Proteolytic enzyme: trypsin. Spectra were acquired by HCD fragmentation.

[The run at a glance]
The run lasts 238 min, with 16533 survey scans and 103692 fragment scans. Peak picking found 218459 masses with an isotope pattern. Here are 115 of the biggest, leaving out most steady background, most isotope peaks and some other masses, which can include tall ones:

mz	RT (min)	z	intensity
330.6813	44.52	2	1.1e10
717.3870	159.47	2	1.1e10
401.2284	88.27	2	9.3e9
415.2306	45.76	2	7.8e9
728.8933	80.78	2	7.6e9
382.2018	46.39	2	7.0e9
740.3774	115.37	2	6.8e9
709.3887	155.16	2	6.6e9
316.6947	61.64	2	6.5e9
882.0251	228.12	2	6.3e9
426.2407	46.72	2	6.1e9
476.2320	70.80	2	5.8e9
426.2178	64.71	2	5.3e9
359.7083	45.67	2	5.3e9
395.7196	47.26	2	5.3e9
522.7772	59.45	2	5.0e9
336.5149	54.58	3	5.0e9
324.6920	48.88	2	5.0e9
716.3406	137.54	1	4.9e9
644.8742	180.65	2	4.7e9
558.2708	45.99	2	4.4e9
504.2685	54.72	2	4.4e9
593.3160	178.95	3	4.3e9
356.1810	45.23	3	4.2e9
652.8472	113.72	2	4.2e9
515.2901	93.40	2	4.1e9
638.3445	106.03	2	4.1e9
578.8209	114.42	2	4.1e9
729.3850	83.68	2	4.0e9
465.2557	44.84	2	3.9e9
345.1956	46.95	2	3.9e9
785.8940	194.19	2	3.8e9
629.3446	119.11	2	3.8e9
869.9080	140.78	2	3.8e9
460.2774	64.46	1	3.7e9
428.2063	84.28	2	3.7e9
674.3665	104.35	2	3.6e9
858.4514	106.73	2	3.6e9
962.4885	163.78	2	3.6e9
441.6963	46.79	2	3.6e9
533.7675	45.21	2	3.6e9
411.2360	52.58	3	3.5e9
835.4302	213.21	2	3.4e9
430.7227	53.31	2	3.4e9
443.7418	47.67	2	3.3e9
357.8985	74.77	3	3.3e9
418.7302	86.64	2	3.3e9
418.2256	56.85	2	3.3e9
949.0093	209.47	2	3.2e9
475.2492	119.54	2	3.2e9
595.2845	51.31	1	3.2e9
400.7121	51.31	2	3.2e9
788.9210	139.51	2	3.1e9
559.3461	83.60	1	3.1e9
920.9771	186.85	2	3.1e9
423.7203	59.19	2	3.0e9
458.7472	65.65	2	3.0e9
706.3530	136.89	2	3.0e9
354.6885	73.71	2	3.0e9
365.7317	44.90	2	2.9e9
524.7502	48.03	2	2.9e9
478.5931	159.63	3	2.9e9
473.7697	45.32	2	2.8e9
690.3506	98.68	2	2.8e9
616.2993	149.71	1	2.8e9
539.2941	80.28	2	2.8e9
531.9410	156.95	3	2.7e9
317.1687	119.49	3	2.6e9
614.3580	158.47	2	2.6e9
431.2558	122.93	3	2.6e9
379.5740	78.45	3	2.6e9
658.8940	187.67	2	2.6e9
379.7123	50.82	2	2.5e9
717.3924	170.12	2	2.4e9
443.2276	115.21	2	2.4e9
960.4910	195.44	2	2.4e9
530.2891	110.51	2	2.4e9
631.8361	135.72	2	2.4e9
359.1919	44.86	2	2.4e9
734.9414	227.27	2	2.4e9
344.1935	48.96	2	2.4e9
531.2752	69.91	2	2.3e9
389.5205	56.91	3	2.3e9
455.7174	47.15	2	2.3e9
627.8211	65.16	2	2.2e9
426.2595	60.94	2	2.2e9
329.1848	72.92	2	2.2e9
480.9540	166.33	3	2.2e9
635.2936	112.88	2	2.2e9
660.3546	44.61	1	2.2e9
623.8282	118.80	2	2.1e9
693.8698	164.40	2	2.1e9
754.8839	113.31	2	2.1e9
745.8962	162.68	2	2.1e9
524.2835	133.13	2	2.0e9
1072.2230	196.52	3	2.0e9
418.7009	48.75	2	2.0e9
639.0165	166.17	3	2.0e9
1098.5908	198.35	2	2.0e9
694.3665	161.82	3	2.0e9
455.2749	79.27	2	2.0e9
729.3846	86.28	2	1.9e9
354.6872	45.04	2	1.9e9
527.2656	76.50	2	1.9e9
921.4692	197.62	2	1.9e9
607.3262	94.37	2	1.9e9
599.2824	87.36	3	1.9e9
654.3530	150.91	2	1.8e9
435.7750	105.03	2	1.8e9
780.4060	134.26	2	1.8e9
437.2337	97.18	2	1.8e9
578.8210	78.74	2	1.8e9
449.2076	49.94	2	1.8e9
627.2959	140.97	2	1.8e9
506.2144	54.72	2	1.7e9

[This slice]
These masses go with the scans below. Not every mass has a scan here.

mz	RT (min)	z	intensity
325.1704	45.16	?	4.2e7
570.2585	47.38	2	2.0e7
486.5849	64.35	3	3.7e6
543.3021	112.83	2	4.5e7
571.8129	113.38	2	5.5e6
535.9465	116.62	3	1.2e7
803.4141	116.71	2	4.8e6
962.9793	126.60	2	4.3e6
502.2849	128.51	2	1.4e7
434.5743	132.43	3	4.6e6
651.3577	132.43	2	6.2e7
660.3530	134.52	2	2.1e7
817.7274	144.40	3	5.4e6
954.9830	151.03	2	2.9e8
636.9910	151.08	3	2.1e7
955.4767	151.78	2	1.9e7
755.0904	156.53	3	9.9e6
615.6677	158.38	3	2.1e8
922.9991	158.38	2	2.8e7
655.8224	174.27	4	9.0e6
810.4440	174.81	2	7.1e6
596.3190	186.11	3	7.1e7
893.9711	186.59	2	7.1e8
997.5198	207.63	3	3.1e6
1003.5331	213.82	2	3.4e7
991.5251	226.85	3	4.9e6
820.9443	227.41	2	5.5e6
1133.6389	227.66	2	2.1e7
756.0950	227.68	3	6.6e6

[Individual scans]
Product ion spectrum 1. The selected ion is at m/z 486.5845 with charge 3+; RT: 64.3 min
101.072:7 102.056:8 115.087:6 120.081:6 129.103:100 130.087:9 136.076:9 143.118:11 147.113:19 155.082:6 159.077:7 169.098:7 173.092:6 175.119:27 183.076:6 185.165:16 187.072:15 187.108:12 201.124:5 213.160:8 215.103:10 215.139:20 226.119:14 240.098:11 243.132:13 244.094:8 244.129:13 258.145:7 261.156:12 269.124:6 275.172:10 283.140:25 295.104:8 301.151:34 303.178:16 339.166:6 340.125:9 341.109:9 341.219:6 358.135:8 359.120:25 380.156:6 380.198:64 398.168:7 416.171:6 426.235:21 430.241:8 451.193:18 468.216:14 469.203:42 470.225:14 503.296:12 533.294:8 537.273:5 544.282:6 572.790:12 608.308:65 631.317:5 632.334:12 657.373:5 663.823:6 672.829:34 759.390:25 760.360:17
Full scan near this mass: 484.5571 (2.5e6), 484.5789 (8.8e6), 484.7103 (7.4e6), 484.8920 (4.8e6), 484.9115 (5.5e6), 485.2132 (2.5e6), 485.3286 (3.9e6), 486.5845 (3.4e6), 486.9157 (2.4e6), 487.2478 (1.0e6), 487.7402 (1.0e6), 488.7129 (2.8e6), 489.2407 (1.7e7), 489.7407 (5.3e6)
Ranked matches: unassigned

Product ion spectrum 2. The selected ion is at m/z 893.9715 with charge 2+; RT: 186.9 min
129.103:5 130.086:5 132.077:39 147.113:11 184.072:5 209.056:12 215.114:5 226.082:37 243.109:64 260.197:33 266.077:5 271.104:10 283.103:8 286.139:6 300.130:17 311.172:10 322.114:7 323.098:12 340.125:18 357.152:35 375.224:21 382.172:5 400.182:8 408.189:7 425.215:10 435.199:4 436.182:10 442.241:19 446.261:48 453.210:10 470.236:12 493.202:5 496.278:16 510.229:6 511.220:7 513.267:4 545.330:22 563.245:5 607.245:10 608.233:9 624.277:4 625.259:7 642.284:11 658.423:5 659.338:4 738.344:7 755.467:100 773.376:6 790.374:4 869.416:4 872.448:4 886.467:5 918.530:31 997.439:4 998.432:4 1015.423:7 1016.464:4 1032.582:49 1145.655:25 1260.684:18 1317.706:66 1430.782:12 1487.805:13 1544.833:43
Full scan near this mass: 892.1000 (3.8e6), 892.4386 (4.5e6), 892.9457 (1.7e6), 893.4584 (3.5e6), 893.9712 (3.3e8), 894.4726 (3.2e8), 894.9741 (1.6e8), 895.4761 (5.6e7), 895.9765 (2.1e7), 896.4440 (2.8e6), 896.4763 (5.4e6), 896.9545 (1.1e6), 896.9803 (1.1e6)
Ranked matches:
1. NQGGLGDINYPLVADLK [0.99]
Peak annotations: 147.113 y1, 260.197 y2, 375.224 y3, 446.261 y4, 545.330 y5, 755.467 y7, 918.530 y8, 1032.582 y9, 1145.655 y10, 1260.684 y11, 1317.706 y12, 1430.782 y13, 1487.805 y14, 1544.833 y15, 243.109 b2, 300.130 b3, 357.152 b4, 470.236 b5, 642.284 b7, 869.416 b9, 129.103 y1-H2O, 130.086 y1-NH3, 226.082 b2-NH3, 283.103 b3-NH3, 340.125 b4-NH3, 453.210 b5-NH3, 510.229 b6-NH3, 624.277 b7-H2O, 625.259 b7-NH3, 738.344 b8-NH3, 215.114 a2, 442.241 a5, 286.139 internal LGD, 400.182 internal GDIN, 496.278 internal PLVAD

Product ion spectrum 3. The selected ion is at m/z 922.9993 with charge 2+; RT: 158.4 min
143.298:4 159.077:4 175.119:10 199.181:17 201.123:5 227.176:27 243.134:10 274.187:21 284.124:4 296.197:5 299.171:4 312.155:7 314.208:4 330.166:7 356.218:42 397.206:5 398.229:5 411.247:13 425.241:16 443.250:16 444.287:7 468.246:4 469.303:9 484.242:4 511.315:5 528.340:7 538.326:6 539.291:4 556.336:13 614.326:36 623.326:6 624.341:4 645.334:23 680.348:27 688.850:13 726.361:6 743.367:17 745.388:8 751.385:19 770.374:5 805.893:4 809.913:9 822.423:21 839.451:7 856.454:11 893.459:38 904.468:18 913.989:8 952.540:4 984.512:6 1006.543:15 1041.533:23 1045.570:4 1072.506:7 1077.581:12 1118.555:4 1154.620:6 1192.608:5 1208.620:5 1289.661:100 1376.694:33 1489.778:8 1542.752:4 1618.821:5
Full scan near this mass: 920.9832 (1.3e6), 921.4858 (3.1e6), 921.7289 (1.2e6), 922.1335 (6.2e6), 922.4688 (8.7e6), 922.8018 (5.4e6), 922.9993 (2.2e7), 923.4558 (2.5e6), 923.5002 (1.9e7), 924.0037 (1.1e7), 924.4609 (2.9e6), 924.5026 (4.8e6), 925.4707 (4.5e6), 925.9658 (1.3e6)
Ranked matches:
1. LLELSPDAIAAAGPDHVR [0.99]
Peak annotations: 175.119 y1, 274.187 y2, 411.247 y3, 623.326 y5, 680.348 y6, 751.385 y7, 822.423 y8, 893.459 y9, 1006.543 y10, 1077.581 y11, 539.291 y11 2+, 1192.608 y12, 1289.661 y13, 645.334 y13 2+, 1376.694 y14, 688.850 y14 2+, 1489.778 y15, 745.388 y15 2+, 1618.821 y16, 809.913 y16 2+, 227.176 b2, 356.218 b3, 469.303 b4, 556.336 b5, 839.451 b8, 952.540 b9, 538.326 b5-H2O, 199.181 a2, 528.340 a5, 913.989 parent-H2O 2+, 201.123 internal LS, 243.134 internal LE, 284.124 internal PDA, 312.155 internal ELS-H2O, 330.166 internal ELS, 397.206 internal PDAI, 443.250 internal LELS, 468.246 internal PDAIA

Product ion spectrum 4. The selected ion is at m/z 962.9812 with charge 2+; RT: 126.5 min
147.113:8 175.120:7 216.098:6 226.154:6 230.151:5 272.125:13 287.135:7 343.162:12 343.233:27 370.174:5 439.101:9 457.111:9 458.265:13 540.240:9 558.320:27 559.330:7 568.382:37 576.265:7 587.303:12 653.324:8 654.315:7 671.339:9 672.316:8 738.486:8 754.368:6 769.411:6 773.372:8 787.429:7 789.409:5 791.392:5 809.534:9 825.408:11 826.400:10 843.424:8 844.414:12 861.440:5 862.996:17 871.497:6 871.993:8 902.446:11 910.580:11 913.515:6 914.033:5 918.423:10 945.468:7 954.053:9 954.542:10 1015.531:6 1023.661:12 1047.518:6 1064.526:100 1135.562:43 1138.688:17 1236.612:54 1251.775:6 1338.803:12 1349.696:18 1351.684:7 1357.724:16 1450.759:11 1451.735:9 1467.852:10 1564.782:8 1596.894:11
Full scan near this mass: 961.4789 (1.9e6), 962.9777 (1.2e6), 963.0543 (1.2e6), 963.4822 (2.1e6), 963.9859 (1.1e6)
Ranked matches:
1. STTANTLTAP(ox)YNDLEAVK [0.35]
2. something unlisted [0.65]
Peak annotations: 147.113 y1, 1064.526 y9, 1135.562 y10, 1236.612 y11, 1349.696 y12, 1450.759 y13, 1564.782 y14, 576.265 b6, 861.440 b9, 272.125 b3-H2O, 343.162 b4-H2O, 671.339 b7-H2O, 672.316 b7-NH3, 773.372 b8-NH3, 843.424 b9-H2O, 844.414 b9-NH3, 216.098 internal NT, 287.135 internal TAN

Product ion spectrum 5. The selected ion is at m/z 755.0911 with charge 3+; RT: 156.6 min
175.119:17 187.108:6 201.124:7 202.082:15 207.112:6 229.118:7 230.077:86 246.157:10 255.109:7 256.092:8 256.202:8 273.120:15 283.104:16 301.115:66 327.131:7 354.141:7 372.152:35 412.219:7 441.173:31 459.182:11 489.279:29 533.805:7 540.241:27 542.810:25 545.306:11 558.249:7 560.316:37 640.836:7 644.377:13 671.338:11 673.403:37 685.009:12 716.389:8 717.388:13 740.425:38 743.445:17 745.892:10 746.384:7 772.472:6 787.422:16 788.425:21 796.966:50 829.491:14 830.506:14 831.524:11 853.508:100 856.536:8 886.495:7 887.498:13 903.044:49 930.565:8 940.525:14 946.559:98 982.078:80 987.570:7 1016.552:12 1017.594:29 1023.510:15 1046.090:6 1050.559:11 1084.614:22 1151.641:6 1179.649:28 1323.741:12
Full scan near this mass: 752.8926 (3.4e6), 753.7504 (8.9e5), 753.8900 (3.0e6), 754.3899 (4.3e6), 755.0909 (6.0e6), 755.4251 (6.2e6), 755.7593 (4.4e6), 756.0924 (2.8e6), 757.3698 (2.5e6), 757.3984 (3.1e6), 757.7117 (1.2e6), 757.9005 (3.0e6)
Ranked matches:
1. (cam)-DGAASVLIRPAAPGTGVIAGGSIR [0.60]
2. D(cam)GAASVLIRPAAPGTGVIAGGSIR [0.15]
3. something unlisted [0.25]
Localization is not certain.
Peak annotations (best match): 175.119 y1, 489.279 y5, 560.316 y6, 673.403 y7, 772.472 y8, 829.491 y9, 1084.614 y12, 542.810 y12 2+, 1323.741 y15, 740.425 y16 2+, 796.966 y17 2+, 853.508 y18 2+, 903.044 y19 2+, 946.559 y20 2+, 982.078 y21 2+, 1017.594 y22 2+, 230.077 b2, 301.115 b3, 372.152 b4, 459.182 b5, 558.249 b6, 671.338 b7, 940.525 b9, 1179.649 b12, 533.805 y12-H2O 2+, 283.104 b3-H2O, 354.141 b4-H2O, 441.173 b5-H2O, 540.241 b6-H2O, 787.422 b17-NH3 2+, 202.082 a2, 273.120 a3, 187.108 internal SV, 201.124 internal SI, 412.219 internal PGTGV

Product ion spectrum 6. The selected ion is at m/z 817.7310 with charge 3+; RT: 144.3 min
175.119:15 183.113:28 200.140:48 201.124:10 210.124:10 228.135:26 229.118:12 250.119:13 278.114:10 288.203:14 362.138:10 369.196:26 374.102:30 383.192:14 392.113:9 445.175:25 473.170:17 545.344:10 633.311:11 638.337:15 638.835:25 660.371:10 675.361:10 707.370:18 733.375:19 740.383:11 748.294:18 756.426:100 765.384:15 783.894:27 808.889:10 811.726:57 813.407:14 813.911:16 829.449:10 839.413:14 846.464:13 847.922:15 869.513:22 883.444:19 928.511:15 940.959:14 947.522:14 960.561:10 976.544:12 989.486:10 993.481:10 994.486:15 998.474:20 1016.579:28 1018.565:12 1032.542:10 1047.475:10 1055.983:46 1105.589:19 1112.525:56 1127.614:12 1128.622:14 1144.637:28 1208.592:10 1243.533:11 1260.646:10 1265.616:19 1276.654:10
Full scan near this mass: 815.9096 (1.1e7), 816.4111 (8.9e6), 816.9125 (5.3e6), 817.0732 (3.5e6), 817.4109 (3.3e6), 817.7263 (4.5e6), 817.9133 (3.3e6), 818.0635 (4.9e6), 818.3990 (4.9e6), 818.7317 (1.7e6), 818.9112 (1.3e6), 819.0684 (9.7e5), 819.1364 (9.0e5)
Ranked matches:
1. QVIDDDAQSTLC(cam)SASTVDKELR [0.98]
Peak annotations: 175.119 y1, 288.203 y2, 545.344 y4, 660.371 y5, 947.522 y8, 1018.565 y9, 1105.589 y10, 1265.616 y11, 633.311 y11 2+, 740.383 y13 2+, 783.894 y14 2+, 847.922 y15 2+, 883.444 y16 2+, 940.959 y17 2+, 998.474 y18 2+, 1055.983 y19 2+, 1112.525 y20 2+, 228.135 b2, 839.413 y15-NH3 2+, 1047.475 y19-NH3 2+, 210.124 b2-H2O, 200.140 a2, 811.726 parent-H2O 3+, 183.113 internal TV-H2O, 201.124 internal TV, 229.118 internal ID

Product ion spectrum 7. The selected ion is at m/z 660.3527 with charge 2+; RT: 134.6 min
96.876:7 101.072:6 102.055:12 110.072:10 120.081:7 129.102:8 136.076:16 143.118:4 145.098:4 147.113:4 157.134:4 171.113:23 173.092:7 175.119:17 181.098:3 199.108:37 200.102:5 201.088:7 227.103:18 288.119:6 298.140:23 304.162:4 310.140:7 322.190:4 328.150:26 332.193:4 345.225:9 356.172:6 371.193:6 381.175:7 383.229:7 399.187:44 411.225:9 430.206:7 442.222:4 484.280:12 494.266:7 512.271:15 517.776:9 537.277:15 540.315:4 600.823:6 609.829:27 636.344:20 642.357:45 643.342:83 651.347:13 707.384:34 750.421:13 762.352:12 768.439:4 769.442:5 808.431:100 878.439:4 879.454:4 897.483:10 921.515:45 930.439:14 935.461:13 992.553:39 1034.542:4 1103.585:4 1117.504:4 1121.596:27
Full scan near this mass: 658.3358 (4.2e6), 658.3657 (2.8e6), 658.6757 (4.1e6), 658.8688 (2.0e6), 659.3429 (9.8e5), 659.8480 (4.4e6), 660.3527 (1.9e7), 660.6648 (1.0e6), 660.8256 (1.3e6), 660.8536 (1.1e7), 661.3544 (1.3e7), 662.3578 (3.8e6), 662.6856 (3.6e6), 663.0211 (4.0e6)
Ranked matches:
1. TPEAITAVNTFR [0.99]
Peak annotations: 175.119 y1, 322.190 y2, 537.277 y4, 636.344 y5, 707.384 y6, 808.431 y7, 921.515 y8, 992.553 y9, 1121.596 y10, 609.829 y11 2+, 199.108 b2, 328.150 b3, 399.187 b4, 512.271 b5, 1103.585 y10-H2O, 600.823 y11-H2O 2+, 181.098 b2-H2O, 310.140 b3-H2O, 381.175 b4-H2O, 494.266 b5-H2O, 879.454 b9-H2O, 171.113 a2, 371.193 a4, 484.280 a5, 651.347 parent-H2O 2+, 145.098 internal TA-CO, 173.092 internal TA, 201.088 internal EA, 227.103 internal PE, 298.140 internal PEA, 411.225 internal PEAI, 102.055 imm E, 120.081 imm F

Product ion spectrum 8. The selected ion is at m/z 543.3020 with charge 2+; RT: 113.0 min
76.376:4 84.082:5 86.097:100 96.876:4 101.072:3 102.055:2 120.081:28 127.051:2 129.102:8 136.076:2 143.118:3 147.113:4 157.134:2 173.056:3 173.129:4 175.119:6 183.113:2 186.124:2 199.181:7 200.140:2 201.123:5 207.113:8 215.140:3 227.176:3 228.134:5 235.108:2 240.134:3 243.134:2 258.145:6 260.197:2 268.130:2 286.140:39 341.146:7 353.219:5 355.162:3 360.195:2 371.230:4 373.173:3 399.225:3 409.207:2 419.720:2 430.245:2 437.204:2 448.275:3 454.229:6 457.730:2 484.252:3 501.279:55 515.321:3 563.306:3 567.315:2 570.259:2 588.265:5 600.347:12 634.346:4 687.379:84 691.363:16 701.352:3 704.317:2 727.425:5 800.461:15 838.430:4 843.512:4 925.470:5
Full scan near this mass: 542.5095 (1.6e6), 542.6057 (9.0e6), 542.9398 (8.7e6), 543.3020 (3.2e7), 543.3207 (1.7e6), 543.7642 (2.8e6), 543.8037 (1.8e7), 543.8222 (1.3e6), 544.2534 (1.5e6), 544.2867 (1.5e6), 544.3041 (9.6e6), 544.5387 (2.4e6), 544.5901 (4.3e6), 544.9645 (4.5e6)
Ranked matches:
1. GDLISVPAGTR [0.99]
Peak annotations: 175.119 y1, 501.279 y5, 600.347 y6, 687.379 y7, 800.461 y8, 173.056 b2, 286.140 b3, 399.225 b4, 484.252 y5-NH3, 448.275 y9-H2O 2+, 268.130 b3-H2O, 567.315 b6-H2O, 258.145 a3, 371.230 a4, 173.129 internal IS-CO, 183.113 internal IS-H2O, 199.181 internal LI-CO, 201.123 internal IS, 227.176 internal LI, 86.097 imm L/I
Another precursor seems to contribute: GKAEDSISFGADSTLK [z=3] - 147.113 y1, 186.124 b2, 260.197 y2, 563.306 y5, 588.265 b6, 634.346 y6, 691.363 y7, 701.352 b7, 838.430 y8, 925.470 y9

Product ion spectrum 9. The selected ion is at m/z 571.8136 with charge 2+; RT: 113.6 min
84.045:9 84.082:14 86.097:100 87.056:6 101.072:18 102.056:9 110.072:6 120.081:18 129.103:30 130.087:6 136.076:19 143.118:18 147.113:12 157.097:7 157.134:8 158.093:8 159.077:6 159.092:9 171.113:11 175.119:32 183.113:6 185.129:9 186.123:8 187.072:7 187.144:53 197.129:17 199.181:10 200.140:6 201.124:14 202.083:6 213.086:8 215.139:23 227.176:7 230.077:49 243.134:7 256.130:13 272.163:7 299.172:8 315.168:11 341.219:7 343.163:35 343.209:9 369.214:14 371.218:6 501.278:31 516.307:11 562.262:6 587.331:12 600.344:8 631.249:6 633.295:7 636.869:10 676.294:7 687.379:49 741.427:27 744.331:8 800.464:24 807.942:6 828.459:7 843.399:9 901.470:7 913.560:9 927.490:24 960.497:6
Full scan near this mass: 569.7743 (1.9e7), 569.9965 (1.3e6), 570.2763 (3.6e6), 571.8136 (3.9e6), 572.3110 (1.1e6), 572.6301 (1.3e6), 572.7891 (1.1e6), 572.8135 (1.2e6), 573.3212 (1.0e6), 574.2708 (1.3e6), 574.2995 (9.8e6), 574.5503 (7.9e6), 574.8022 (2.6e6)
Compared with scan 8, this peptide measures about 57.02 Da heavier. Recurring here: that scan's y1, y5, y6, y7 and y8. Shifted by that mass: that scan's b2 to 230.077, b3 to 343.163.
Ranked matches:
1. (cam)-GDLISVPAGTR [0.60]
2. GD(cam)LISVPAGTR [0.10]
3. something unlisted [0.30]
Localization is not certain.
Peak annotations (best match): 175.119 y1, 501.278 y5, 600.344 y6, 687.379 y7, 800.464 y8, 230.077 b2, 343.163 b3, 158.093 y1-NH3, 87.056 a1, 202.083 a2, 315.168 a3, 86.097 imm L/I

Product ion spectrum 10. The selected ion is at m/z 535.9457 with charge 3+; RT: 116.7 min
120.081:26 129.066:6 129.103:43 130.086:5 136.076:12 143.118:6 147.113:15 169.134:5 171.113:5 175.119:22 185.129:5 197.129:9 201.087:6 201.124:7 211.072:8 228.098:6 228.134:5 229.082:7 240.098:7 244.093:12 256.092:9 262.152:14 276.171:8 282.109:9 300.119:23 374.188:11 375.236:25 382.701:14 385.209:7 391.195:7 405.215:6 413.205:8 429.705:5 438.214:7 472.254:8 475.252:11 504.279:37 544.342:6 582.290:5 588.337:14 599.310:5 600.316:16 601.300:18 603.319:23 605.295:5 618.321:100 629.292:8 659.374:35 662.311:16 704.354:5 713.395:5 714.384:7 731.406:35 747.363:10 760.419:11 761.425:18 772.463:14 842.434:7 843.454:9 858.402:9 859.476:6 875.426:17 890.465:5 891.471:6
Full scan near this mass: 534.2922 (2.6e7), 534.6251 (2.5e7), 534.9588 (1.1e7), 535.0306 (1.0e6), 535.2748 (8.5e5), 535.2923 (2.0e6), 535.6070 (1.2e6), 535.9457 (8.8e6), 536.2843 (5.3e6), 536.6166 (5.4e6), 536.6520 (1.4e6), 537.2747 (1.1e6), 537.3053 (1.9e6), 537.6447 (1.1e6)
Ranked matches:
1. FKEVDQQLNELSR [0.98]
Peak annotations: 175.119 y1, 262.152 y2, 375.236 y3, 618.321 y5, 731.406 y6, 276.171 b2, 405.215 b3, 504.279 b4, 747.363 b6, 374.188 b6 2+, 875.426 b7, 438.214 b7 2+, 600.316 y5-H2O, 713.395 y6-H2O, 714.384 y6-NH3, 842.434 y7-NH3, 601.300 b5-H2O, 858.402 b7-NH3, 429.705 b7-NH3 2+, 201.124 internal LS, 228.134 internal LN, 244.093 internal DQ, 120.081 imm F

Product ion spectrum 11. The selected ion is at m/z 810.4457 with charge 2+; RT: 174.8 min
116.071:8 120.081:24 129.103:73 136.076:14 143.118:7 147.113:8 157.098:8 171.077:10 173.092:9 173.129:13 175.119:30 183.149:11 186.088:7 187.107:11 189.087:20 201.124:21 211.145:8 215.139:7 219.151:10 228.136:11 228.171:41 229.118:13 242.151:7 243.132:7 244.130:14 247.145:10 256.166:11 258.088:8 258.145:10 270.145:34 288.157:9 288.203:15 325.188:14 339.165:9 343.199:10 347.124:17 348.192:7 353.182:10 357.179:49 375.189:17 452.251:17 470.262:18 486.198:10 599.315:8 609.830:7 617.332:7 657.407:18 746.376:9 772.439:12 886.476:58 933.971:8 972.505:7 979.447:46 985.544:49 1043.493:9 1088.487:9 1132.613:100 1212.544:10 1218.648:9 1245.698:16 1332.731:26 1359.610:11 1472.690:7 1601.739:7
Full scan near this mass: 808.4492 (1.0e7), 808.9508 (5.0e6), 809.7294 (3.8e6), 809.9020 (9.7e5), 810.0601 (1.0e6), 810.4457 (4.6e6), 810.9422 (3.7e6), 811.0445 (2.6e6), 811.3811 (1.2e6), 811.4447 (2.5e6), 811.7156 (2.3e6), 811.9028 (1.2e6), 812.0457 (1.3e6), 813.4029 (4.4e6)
Ranked matches:
1. STVSIFVNDQQILR [0.99]
Peak annotations: 175.119 y1, 288.203 y2, 657.407 y5, 772.439 y6, 886.476 y7, 985.544 y8, 1132.613 y9, 1245.698 y10, 1332.731 y11, 189.087 b2, 288.157 b3, 375.189 b4, 171.077 b2-H2O, 270.145 b3-H2O, 357.179 b4-H2O, 470.262 b5-H2O, 617.332 b6-H2O, 173.129 internal TV-CO, 187.107 internal VS, 201.124 internal TV, 219.151 internal FV-CO, 242.151 internal QI, 247.145 internal FV, 348.192 internal SIF, 486.198 internal NDQQ, 120.081 imm F

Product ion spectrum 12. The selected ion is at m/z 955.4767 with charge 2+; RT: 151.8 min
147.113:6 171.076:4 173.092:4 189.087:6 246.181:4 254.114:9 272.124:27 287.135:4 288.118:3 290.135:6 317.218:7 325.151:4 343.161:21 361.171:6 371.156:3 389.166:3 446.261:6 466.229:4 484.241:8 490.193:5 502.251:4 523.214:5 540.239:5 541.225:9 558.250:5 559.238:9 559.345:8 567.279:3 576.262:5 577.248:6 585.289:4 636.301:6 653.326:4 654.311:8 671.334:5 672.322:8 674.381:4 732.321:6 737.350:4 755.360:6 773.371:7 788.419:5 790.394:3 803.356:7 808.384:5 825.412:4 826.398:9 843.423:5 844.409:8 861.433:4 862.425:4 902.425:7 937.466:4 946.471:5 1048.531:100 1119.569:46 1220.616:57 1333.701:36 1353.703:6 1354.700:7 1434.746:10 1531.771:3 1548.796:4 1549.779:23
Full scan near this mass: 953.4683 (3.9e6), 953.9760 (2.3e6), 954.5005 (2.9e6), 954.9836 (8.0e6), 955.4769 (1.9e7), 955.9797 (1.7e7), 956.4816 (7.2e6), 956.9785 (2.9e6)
Ranked matches:
1. STTANTLTAPYNDLEAVK as its M+1 isotope [0.70]
2. STTAN(deam)TLTAPYNDLEAVK [0.20]
The 1 Da shift has two readings: isotope or deamidation.
Peak annotations (best match): 147.113 y1, 246.181 y2, 317.218 y3, 446.261 y4, 559.345 y5, 788.419 y7, 1048.531 y9, 1119.569 y10, 1220.616 y11, 1333.701 y12, 1434.746 y13, 1548.796 y14, 189.087 b2, 290.135 b3, 361.171 b4, 576.262 b6, 790.394 b8, 861.433 b9, 1531.771 y14-NH3, 171.076 b2-H2O, 272.124 b3-H2O, 343.161 b4-H2O, 558.250 b6-H2O, 559.238 b6-NH3, 671.334 b7-H2O, 672.322 b7-NH3, 773.371 b8-NH3, 843.423 b9-H2O, 844.409 b9-NH3, 946.471 parent-NH3 2+, 173.092 internal TA, 287.135 internal TAN, 490.193 internal PYND, 732.321 internal PYNDLE

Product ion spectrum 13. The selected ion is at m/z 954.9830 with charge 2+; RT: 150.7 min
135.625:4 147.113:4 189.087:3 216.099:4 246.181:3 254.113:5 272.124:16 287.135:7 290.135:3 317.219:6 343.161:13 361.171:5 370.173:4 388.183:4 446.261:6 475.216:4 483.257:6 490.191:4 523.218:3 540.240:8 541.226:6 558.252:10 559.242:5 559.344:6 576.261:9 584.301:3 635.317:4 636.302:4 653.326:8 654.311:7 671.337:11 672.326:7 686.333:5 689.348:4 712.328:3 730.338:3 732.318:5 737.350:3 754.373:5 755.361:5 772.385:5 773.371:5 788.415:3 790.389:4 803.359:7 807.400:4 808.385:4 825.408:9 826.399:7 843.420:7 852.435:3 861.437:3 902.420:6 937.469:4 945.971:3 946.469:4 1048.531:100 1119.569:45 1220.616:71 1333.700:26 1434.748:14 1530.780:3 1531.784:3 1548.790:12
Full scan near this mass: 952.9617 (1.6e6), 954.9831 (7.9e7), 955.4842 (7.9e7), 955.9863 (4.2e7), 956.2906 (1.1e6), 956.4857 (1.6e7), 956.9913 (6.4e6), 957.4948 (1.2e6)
Ranked matches:
1. STTANTLTAPYNDLEAVK [0.99]
Peak annotations: 147.113 y1, 246.181 y2, 317.219 y3, 446.261 y4, 559.344 y5, 788.415 y7, 1048.531 y9, 1119.569 y10, 1220.616 y11, 1333.700 y12, 1434.748 y13, 1548.790 y14, 189.087 b2, 290.135 b3, 361.171 b4, 475.216 b5, 576.261 b6, 689.348 b7, 790.389 b8, 861.437 b9, 1530.780 y14-H2O, 852.435 y16-NH3 2+, 272.124 b3-H2O, 343.161 b4-H2O, 558.252 b6-H2O, 559.242 b6-NH3, 671.337 b7-H2O, 672.326 b7-NH3, 772.385 b8-H2O, 773.371 b8-NH3, 843.420 b9-H2O, 945.971 parent-H2O 2+, 946.469 parent-NH3 2+, 216.099 internal NT, 287.135 internal TAN, 388.183 internal TTAN, 490.191 internal PYND, 732.318 internal PYNDLE, 1531.784 y14-H2O M+1

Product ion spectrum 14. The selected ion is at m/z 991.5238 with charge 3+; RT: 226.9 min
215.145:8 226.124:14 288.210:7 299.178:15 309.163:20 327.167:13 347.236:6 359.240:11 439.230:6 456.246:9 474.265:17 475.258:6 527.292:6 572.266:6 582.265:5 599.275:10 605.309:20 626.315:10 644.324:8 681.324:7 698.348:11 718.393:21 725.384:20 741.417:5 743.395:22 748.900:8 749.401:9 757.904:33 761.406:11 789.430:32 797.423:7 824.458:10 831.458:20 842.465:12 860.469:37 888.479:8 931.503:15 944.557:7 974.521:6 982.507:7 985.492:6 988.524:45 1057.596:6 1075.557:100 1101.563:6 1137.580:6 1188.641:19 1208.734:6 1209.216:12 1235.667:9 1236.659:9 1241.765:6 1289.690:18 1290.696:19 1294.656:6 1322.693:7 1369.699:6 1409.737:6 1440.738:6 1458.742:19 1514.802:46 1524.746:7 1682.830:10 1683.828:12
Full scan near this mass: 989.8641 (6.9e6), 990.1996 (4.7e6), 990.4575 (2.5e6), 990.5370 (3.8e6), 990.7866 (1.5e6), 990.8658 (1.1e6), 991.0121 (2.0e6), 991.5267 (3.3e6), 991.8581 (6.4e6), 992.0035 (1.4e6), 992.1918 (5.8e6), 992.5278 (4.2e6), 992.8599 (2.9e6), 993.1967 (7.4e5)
Ranked matches:
1. TLTSASTVVGGLDANAPQTISGAAALMDALR [0.90]
Peak annotations: 359.240 y3, 474.265 y4, 605.309 y5, 718.393 y6, 789.430 y7, 931.503 y9, 988.524 y10, 1075.557 y11, 1188.641 y12, 1289.690 y13, 1514.802 y15, 757.904 y15 2+, 761.406 b8, 860.469 b9, 974.521 b11, 1458.742 b16, 748.900 y15-H2O 2+, 456.246 b5-H2O, 644.324 b7-H2O, 743.395 b8-H2O, 842.465 b9-H2O, 1369.699 b15-H2O, 1440.738 b16-H2O, 327.167 internal PQT, 749.401 y15-H2O 2+ M+1, 1290.696 y13 M+1

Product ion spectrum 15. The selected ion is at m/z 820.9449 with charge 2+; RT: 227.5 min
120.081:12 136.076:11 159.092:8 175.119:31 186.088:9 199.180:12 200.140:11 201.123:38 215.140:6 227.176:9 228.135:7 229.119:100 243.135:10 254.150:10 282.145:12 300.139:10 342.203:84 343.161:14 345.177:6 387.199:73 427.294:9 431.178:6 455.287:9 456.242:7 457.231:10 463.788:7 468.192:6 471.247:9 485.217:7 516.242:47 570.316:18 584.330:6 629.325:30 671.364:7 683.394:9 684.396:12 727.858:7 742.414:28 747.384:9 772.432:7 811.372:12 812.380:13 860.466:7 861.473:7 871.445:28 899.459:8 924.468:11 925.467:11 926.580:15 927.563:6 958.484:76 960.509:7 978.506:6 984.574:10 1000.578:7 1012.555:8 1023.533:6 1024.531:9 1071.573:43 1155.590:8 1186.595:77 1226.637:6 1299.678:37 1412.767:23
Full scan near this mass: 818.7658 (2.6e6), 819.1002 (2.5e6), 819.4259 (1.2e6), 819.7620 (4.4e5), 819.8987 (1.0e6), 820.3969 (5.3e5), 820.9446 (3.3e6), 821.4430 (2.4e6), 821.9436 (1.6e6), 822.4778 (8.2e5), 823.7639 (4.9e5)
Ranked matches:
1. VELLDLSELLEPDR [0.99]
Peak annotations: 175.119 y1, 387.199 y3, 516.242 y4, 629.325 y5, 742.414 y6, 871.445 y7, 958.484 y8, 1071.573 y9, 1186.595 y10, 1299.678 y11, 1412.767 y12, 229.119 b2, 342.203 b3, 455.287 b4, 570.316 b5, 683.394 b6, 1012.555 b9, 201.123 a2, 427.294 a4, 199.180 internal LL-CO, 215.140 internal EL-CO, 227.176 internal LL, 243.135 internal EL, 471.247 internal ELLD

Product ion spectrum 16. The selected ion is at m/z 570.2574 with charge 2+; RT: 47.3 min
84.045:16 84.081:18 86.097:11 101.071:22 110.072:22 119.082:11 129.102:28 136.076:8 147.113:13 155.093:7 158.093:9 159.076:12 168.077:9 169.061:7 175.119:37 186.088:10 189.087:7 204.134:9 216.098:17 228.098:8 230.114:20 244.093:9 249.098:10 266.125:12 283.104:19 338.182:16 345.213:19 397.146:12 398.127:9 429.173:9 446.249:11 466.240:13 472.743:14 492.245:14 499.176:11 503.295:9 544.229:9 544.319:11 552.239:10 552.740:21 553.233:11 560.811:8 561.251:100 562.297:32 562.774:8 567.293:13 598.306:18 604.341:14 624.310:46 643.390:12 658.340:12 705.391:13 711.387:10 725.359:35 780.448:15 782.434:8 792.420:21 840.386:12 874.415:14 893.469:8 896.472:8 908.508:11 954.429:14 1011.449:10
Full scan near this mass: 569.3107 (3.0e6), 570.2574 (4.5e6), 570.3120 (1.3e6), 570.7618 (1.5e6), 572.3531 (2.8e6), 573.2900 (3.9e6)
Ranked matches:
1. QGNDTGTQYR [0.99]
Peak annotations: 175.119 y1, 338.182 y2, 466.240 y3, 567.293 y4, 624.310 y5, 725.359 y6, 840.386 y7, 954.429 y8, 1011.449 y9, 186.088 b2, 168.077 b2-H2O, 169.061 b2-NH3, 283.104 b3-NH3, 397.146 b4-H2O, 398.127 b4-NH3, 499.176 b5-NH3, 101.071 a1, 158.093 a2, 561.251 parent-H2O 2+, 159.076 internal TG, 230.114 internal TQ, 84.045 imm Q-NH3, 136.076 imm Y

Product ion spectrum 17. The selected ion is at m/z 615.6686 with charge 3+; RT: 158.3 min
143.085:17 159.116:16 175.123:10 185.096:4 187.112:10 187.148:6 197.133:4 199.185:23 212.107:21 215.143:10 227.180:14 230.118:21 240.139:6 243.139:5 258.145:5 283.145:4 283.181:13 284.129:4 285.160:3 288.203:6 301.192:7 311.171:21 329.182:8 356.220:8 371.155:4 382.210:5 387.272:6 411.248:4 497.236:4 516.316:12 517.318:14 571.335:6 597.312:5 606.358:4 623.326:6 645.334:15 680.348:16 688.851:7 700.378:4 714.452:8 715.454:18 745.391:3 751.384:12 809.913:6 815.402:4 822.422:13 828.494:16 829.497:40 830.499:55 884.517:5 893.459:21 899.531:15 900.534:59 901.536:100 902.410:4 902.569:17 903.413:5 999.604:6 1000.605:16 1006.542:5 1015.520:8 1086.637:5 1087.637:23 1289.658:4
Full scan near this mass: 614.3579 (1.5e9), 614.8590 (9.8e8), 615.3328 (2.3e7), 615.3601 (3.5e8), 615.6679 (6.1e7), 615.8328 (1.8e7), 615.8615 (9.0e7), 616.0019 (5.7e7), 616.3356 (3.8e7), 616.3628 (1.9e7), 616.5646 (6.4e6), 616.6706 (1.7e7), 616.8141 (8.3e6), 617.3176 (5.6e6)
The same neutral mass as scan 3, in a different charge state and at about the same time. Shared peaks include that scan's y8, y9, y10, y13, y13 2+, y14 2+, y15 2+ and y16 2+.
Ranked matches:
1. LLELSPDAIAAAGPDHVR [0.99]
Peak annotations: 411.248 y3, 623.326 y5, 680.348 y6, 751.384 y7, 822.422 y8, 893.459 y9, 1006.542 y10, 1289.658 y13, 645.334 y13 2+, 688.851 y14 2+, 745.391 y15 2+, 809.913 y16 2+, 356.220 b3
Another precursor seems to contribute: AASVANVVEVLR [z=2] - 288.203 y2, 329.182 b4, 387.272 y3, 516.316 y4, 714.452 y6, 828.494 y7, 899.531 y8

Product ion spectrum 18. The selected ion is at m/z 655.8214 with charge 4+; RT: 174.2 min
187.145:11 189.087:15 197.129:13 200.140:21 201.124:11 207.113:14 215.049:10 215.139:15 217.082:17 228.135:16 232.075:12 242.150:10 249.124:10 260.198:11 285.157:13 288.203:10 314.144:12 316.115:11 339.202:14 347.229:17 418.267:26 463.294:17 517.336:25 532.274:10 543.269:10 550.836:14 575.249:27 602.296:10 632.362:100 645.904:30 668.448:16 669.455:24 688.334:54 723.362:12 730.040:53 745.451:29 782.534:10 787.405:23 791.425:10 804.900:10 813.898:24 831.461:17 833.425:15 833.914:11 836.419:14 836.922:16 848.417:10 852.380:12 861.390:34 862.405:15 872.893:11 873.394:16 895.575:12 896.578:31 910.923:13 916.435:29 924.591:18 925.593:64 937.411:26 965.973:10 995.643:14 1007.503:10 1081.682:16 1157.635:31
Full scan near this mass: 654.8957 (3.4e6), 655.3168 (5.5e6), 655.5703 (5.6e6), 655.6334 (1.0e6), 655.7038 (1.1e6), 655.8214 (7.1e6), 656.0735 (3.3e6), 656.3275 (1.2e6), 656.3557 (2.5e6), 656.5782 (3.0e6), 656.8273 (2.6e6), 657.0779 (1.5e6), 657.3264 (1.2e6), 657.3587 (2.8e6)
Ranked matches:
1. MKDEAIVC(cam)NIGHFDNEIDVASLK as its M+2 isotope [0.99]
Peak annotations: 260.198 y2, 347.229 y3, 418.267 y4, 517.336 y5, 632.362 y6, 745.451 y7, 836.419 y15 2+, 916.435 y16 2+, 965.973 y17 2+, 575.249 b5, 688.334 b6, 787.405 b7, 872.893 b15 2+, 937.411 b16 2+, 201.124 y4-NH3 2+, 285.157 internal NIG, 316.115 internal DEA, 836.922 y15 2+ M+1, 873.394 b15 2+ M+1

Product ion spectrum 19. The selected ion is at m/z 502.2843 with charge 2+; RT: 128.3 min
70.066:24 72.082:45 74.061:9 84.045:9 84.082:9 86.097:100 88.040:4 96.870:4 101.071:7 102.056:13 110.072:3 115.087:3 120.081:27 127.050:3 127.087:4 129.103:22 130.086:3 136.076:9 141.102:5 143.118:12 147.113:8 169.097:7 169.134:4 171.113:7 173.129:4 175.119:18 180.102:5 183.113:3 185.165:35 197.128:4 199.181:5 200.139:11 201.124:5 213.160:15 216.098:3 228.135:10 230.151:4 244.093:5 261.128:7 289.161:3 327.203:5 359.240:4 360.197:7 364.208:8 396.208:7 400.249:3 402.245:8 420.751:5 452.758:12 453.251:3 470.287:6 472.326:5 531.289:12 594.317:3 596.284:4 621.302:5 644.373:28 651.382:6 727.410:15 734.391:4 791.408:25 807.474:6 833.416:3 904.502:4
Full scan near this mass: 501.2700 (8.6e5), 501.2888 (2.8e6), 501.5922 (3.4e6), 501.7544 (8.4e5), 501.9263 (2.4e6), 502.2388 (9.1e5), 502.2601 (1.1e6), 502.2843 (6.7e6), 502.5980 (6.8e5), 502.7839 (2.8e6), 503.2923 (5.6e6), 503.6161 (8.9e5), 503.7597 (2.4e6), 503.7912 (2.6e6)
Ranked matches:
1. VLM(ox)LELNR [0.80]
2. VIM(ox)LELNR [0.20]
Mass alone cannot separate the I and L versions.
Peak annotations (best match): 175.119 y1, 289.161 y2, 402.245 y3, 531.289 y4, 644.373 y5, 791.408 y6, 396.208 y6 2+, 213.160 b2, 360.197 b3, 727.410 y6-CH4SO, 364.208 y6-CH4SO 2+, 185.165 a2, 470.287 parent-CH4SO 2+, 200.139 internal LN-CO, 228.135 internal LN, 261.128 internal LM(ox), 72.082 imm V, 84.045 imm E-H2O, 86.097 imm L/I, 102.056 imm E

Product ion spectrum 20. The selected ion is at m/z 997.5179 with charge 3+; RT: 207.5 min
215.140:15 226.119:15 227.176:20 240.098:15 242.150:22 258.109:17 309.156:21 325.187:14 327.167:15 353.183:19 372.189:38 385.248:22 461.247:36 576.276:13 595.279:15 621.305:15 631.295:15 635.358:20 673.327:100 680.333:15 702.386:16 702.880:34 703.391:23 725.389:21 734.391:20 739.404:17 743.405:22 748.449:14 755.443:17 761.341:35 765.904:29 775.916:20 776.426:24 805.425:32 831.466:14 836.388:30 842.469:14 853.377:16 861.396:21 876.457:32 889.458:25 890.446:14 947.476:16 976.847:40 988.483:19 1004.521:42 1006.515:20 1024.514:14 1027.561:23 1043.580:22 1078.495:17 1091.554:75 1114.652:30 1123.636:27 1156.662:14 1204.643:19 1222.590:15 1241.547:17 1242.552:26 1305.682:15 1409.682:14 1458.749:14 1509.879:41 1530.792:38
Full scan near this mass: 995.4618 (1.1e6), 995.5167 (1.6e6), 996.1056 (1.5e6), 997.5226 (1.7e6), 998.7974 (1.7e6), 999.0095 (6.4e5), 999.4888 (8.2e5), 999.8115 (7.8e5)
Ranked matches:
1. TLTSASTVVGGLDANAPQTISGAAALM(ox)DALR as its M+2 isotope [0.90]
Peak annotations: 621.305 y5, 734.391 y6, 805.425 y7, 876.457 y8, 1004.521 y10, 1091.554 y11, 1204.643 y12, 1305.682 y13, 1530.792 y15, 765.904 y15 2+, 215.140 b2, 1458.749 b16, 1027.561 y11-CH4SO, 842.469 b9-H2O, 309.156 internal PQT-H2O, 327.167 internal PQT

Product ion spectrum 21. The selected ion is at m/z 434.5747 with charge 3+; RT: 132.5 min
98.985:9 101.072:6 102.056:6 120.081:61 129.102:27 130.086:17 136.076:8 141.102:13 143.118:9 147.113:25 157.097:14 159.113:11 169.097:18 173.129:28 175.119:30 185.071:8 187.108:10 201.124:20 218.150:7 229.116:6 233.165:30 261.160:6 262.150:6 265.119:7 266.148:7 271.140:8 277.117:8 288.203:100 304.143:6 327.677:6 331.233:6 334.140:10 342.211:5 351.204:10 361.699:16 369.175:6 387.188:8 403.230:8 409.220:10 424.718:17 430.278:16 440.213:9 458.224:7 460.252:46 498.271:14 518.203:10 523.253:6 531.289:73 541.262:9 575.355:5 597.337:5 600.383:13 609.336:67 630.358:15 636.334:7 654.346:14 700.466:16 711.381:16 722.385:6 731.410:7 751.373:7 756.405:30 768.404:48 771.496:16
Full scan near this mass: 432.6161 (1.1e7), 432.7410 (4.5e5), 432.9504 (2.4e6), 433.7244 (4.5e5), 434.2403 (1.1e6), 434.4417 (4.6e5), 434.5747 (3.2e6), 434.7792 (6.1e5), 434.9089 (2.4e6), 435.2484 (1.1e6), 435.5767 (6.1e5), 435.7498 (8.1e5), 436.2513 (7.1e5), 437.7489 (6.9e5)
Ranked matches:
1. ISVEAATVAGDIR [0.99]
Peak annotations: 175.119 y1, 288.203 y2, 403.230 y3, 460.252 y4, 531.289 y5, 266.148 y5 2+, 630.358 y6, 731.410 y7, 201.124 b2, 654.346 b7-H2O, 173.129 a2, 387.188 internal SVEA, 102.056 imm E

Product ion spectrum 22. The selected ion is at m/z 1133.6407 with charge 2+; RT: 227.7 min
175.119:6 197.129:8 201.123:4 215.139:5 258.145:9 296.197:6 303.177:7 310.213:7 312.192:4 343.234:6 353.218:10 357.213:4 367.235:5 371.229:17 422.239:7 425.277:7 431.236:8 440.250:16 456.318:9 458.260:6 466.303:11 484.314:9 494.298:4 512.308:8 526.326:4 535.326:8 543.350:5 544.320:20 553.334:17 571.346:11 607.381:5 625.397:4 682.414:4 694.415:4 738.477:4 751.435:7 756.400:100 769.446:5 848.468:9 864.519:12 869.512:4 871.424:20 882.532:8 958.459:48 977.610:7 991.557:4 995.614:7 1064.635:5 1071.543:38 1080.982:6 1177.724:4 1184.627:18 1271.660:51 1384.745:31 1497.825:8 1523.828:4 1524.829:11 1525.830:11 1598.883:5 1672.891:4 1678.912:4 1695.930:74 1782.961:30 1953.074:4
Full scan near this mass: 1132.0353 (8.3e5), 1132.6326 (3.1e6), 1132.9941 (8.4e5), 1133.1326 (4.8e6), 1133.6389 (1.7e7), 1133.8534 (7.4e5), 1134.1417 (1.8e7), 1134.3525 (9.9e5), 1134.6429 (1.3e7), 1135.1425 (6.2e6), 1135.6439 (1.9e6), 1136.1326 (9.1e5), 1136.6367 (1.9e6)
Ranked matches:
1. LTVGLSPTLLSLLSDPDLQQR [0.99]
Peak annotations: 175.119 y1, 303.177 y2, 431.236 y3, 544.320 y4, 756.400 y6, 871.424 y7, 958.459 y8, 1071.543 y9, 1184.627 y10, 1271.660 y11, 1384.745 y12, 1497.825 y13, 1598.883 y14, 1695.930 y15, 848.468 y15 2+, 1782.961 y16, 1953.074 y18, 215.139 b2, 371.229 b4, 484.314 b5, 571.346 b6, 769.446 b8, 882.532 b9, 995.614 b10, 1678.912 y15-NH3, 197.129 b2-H2O, 296.197 b3-H2O, 353.218 b4-H2O, 466.303 b5-H2O, 553.334 b6-H2O, 751.435 b8-H2O, 864.519 b9-H2O, 977.610 b10-H2O, 1064.635 b11-H2O, 1177.724 b12-H2O, 343.234 a4, 456.318 a5, 543.350 a6, 201.123 internal TV, 258.145 internal TVG, 312.192 internal PTL, 357.213 internal VGLS, 425.277 internal PTLL, 512.308 internal PTLLS, 625.397 internal PTLLSL

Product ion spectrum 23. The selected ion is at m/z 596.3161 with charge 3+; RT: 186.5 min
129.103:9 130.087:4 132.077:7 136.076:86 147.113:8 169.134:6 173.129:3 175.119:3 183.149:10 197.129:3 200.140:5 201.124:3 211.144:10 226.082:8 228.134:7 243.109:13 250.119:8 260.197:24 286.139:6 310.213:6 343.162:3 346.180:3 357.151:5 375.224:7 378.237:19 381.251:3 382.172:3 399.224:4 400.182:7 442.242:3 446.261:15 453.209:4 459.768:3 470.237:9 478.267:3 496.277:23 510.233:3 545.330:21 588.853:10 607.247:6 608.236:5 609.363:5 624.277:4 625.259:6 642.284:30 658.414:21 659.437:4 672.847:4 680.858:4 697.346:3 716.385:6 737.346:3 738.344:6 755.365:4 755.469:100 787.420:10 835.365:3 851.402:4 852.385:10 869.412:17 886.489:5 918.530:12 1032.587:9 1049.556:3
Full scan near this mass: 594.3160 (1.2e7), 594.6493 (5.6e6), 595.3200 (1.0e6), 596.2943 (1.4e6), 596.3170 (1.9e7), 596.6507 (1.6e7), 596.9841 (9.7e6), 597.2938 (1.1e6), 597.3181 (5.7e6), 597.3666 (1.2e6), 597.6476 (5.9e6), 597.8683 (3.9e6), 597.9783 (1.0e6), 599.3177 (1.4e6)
The same neutral mass as scan 2, in a different charge state and at about the same time. Recurring here: that scan's b9, y1, y2, y3, y4, y5, y7 and y8.
Ranked matches:
1. NQGGLGDINYPLVADLK [0.99]
Peak annotations: 147.113 y1, 260.197 y2, 375.224 y3, 446.261 y4, 545.330 y5, 658.414 y6, 755.469 y7, 378.237 y7 2+, 918.530 y8, 459.768 y8 2+, 243.109 b2, 357.151 b4, 470.237 b5, 642.284 b7, 755.365 b8, 869.412 b9, 129.103 y1-H2O, 130.087 y1-NH3, 226.082 b2-NH3, 453.209 b5-NH3, 510.233 b6-NH3, 624.277 b7-H2O, 625.259 b7-NH3, 738.344 b8-NH3, 851.402 b9-H2O, 852.385 b9-NH3, 442.242 a5, 183.149 internal PL-CO, 200.140 internal IN-CO, 211.144 internal PL, 228.134 internal IN, 286.139 internal LGD, 310.213 internal PLV, 343.162 internal DIN, 381.251 internal PLVA, 399.224 internal LGDI, 400.182 internal GDIN, 496.277 internal PLVAD, 609.363 internal PLVADL, 136.076 imm Y

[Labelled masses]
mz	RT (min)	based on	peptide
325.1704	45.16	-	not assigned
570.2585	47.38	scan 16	QGNDTGTQYR
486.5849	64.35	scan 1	not assigned
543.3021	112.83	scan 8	GDLISVPAGTR
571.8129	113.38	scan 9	(cam)-GDLISVPAGTR (uncertain)
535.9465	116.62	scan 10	FKEVDQQLNELSR
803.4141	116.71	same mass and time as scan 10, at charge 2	FKEVDQQLNELSR
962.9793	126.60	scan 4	STTANTLTAP(ox)YNDLEAVK (only a guess)
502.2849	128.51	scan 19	VLM(ox)LELNR (I or L uncertain)
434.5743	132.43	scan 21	ISVEAATVAGDIR
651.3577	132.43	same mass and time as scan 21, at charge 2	ISVEAATVAGDIR
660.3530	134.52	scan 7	TPEAITAVNTFR
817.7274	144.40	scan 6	QVIDDDAQSTLC(cam)SASTVDKELR
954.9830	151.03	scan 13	STTANTLTAPYNDLEAVK
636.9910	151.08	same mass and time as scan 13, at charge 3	STTANTLTAPYNDLEAVK
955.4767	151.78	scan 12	STTANTLTAPYNDLEAVK as its M+1 isotope (uncertain)
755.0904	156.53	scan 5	(cam)-DGAASVLIRPAAPGTGVIAGGSIR (uncertain)
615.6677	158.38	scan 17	LLELSPDAIAAAGPDHVR
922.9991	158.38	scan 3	LLELSPDAIAAAGPDHVR
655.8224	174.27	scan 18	MKDEAIVC(cam)NIGHFDNEIDVASLK as its M+2 isotope
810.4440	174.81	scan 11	STVSIFVNDQQILR
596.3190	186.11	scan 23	NQGGLGDINYPLVADLK
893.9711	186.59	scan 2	NQGGLGDINYPLVADLK
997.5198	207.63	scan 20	TLTSASTVVGGLDANAPQTISGAAALM(ox)DALR as its M+2 isotope
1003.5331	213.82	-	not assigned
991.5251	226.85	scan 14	TLTSASTVVGGLDANAPQTISGAAALMDALR
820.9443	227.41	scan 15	VELLDLSELLEPDR
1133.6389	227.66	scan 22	LTVGLSPTLLSLLSDPDLQQR
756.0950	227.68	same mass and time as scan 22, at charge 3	LTVGLSPTLLSLLSDPDLQQR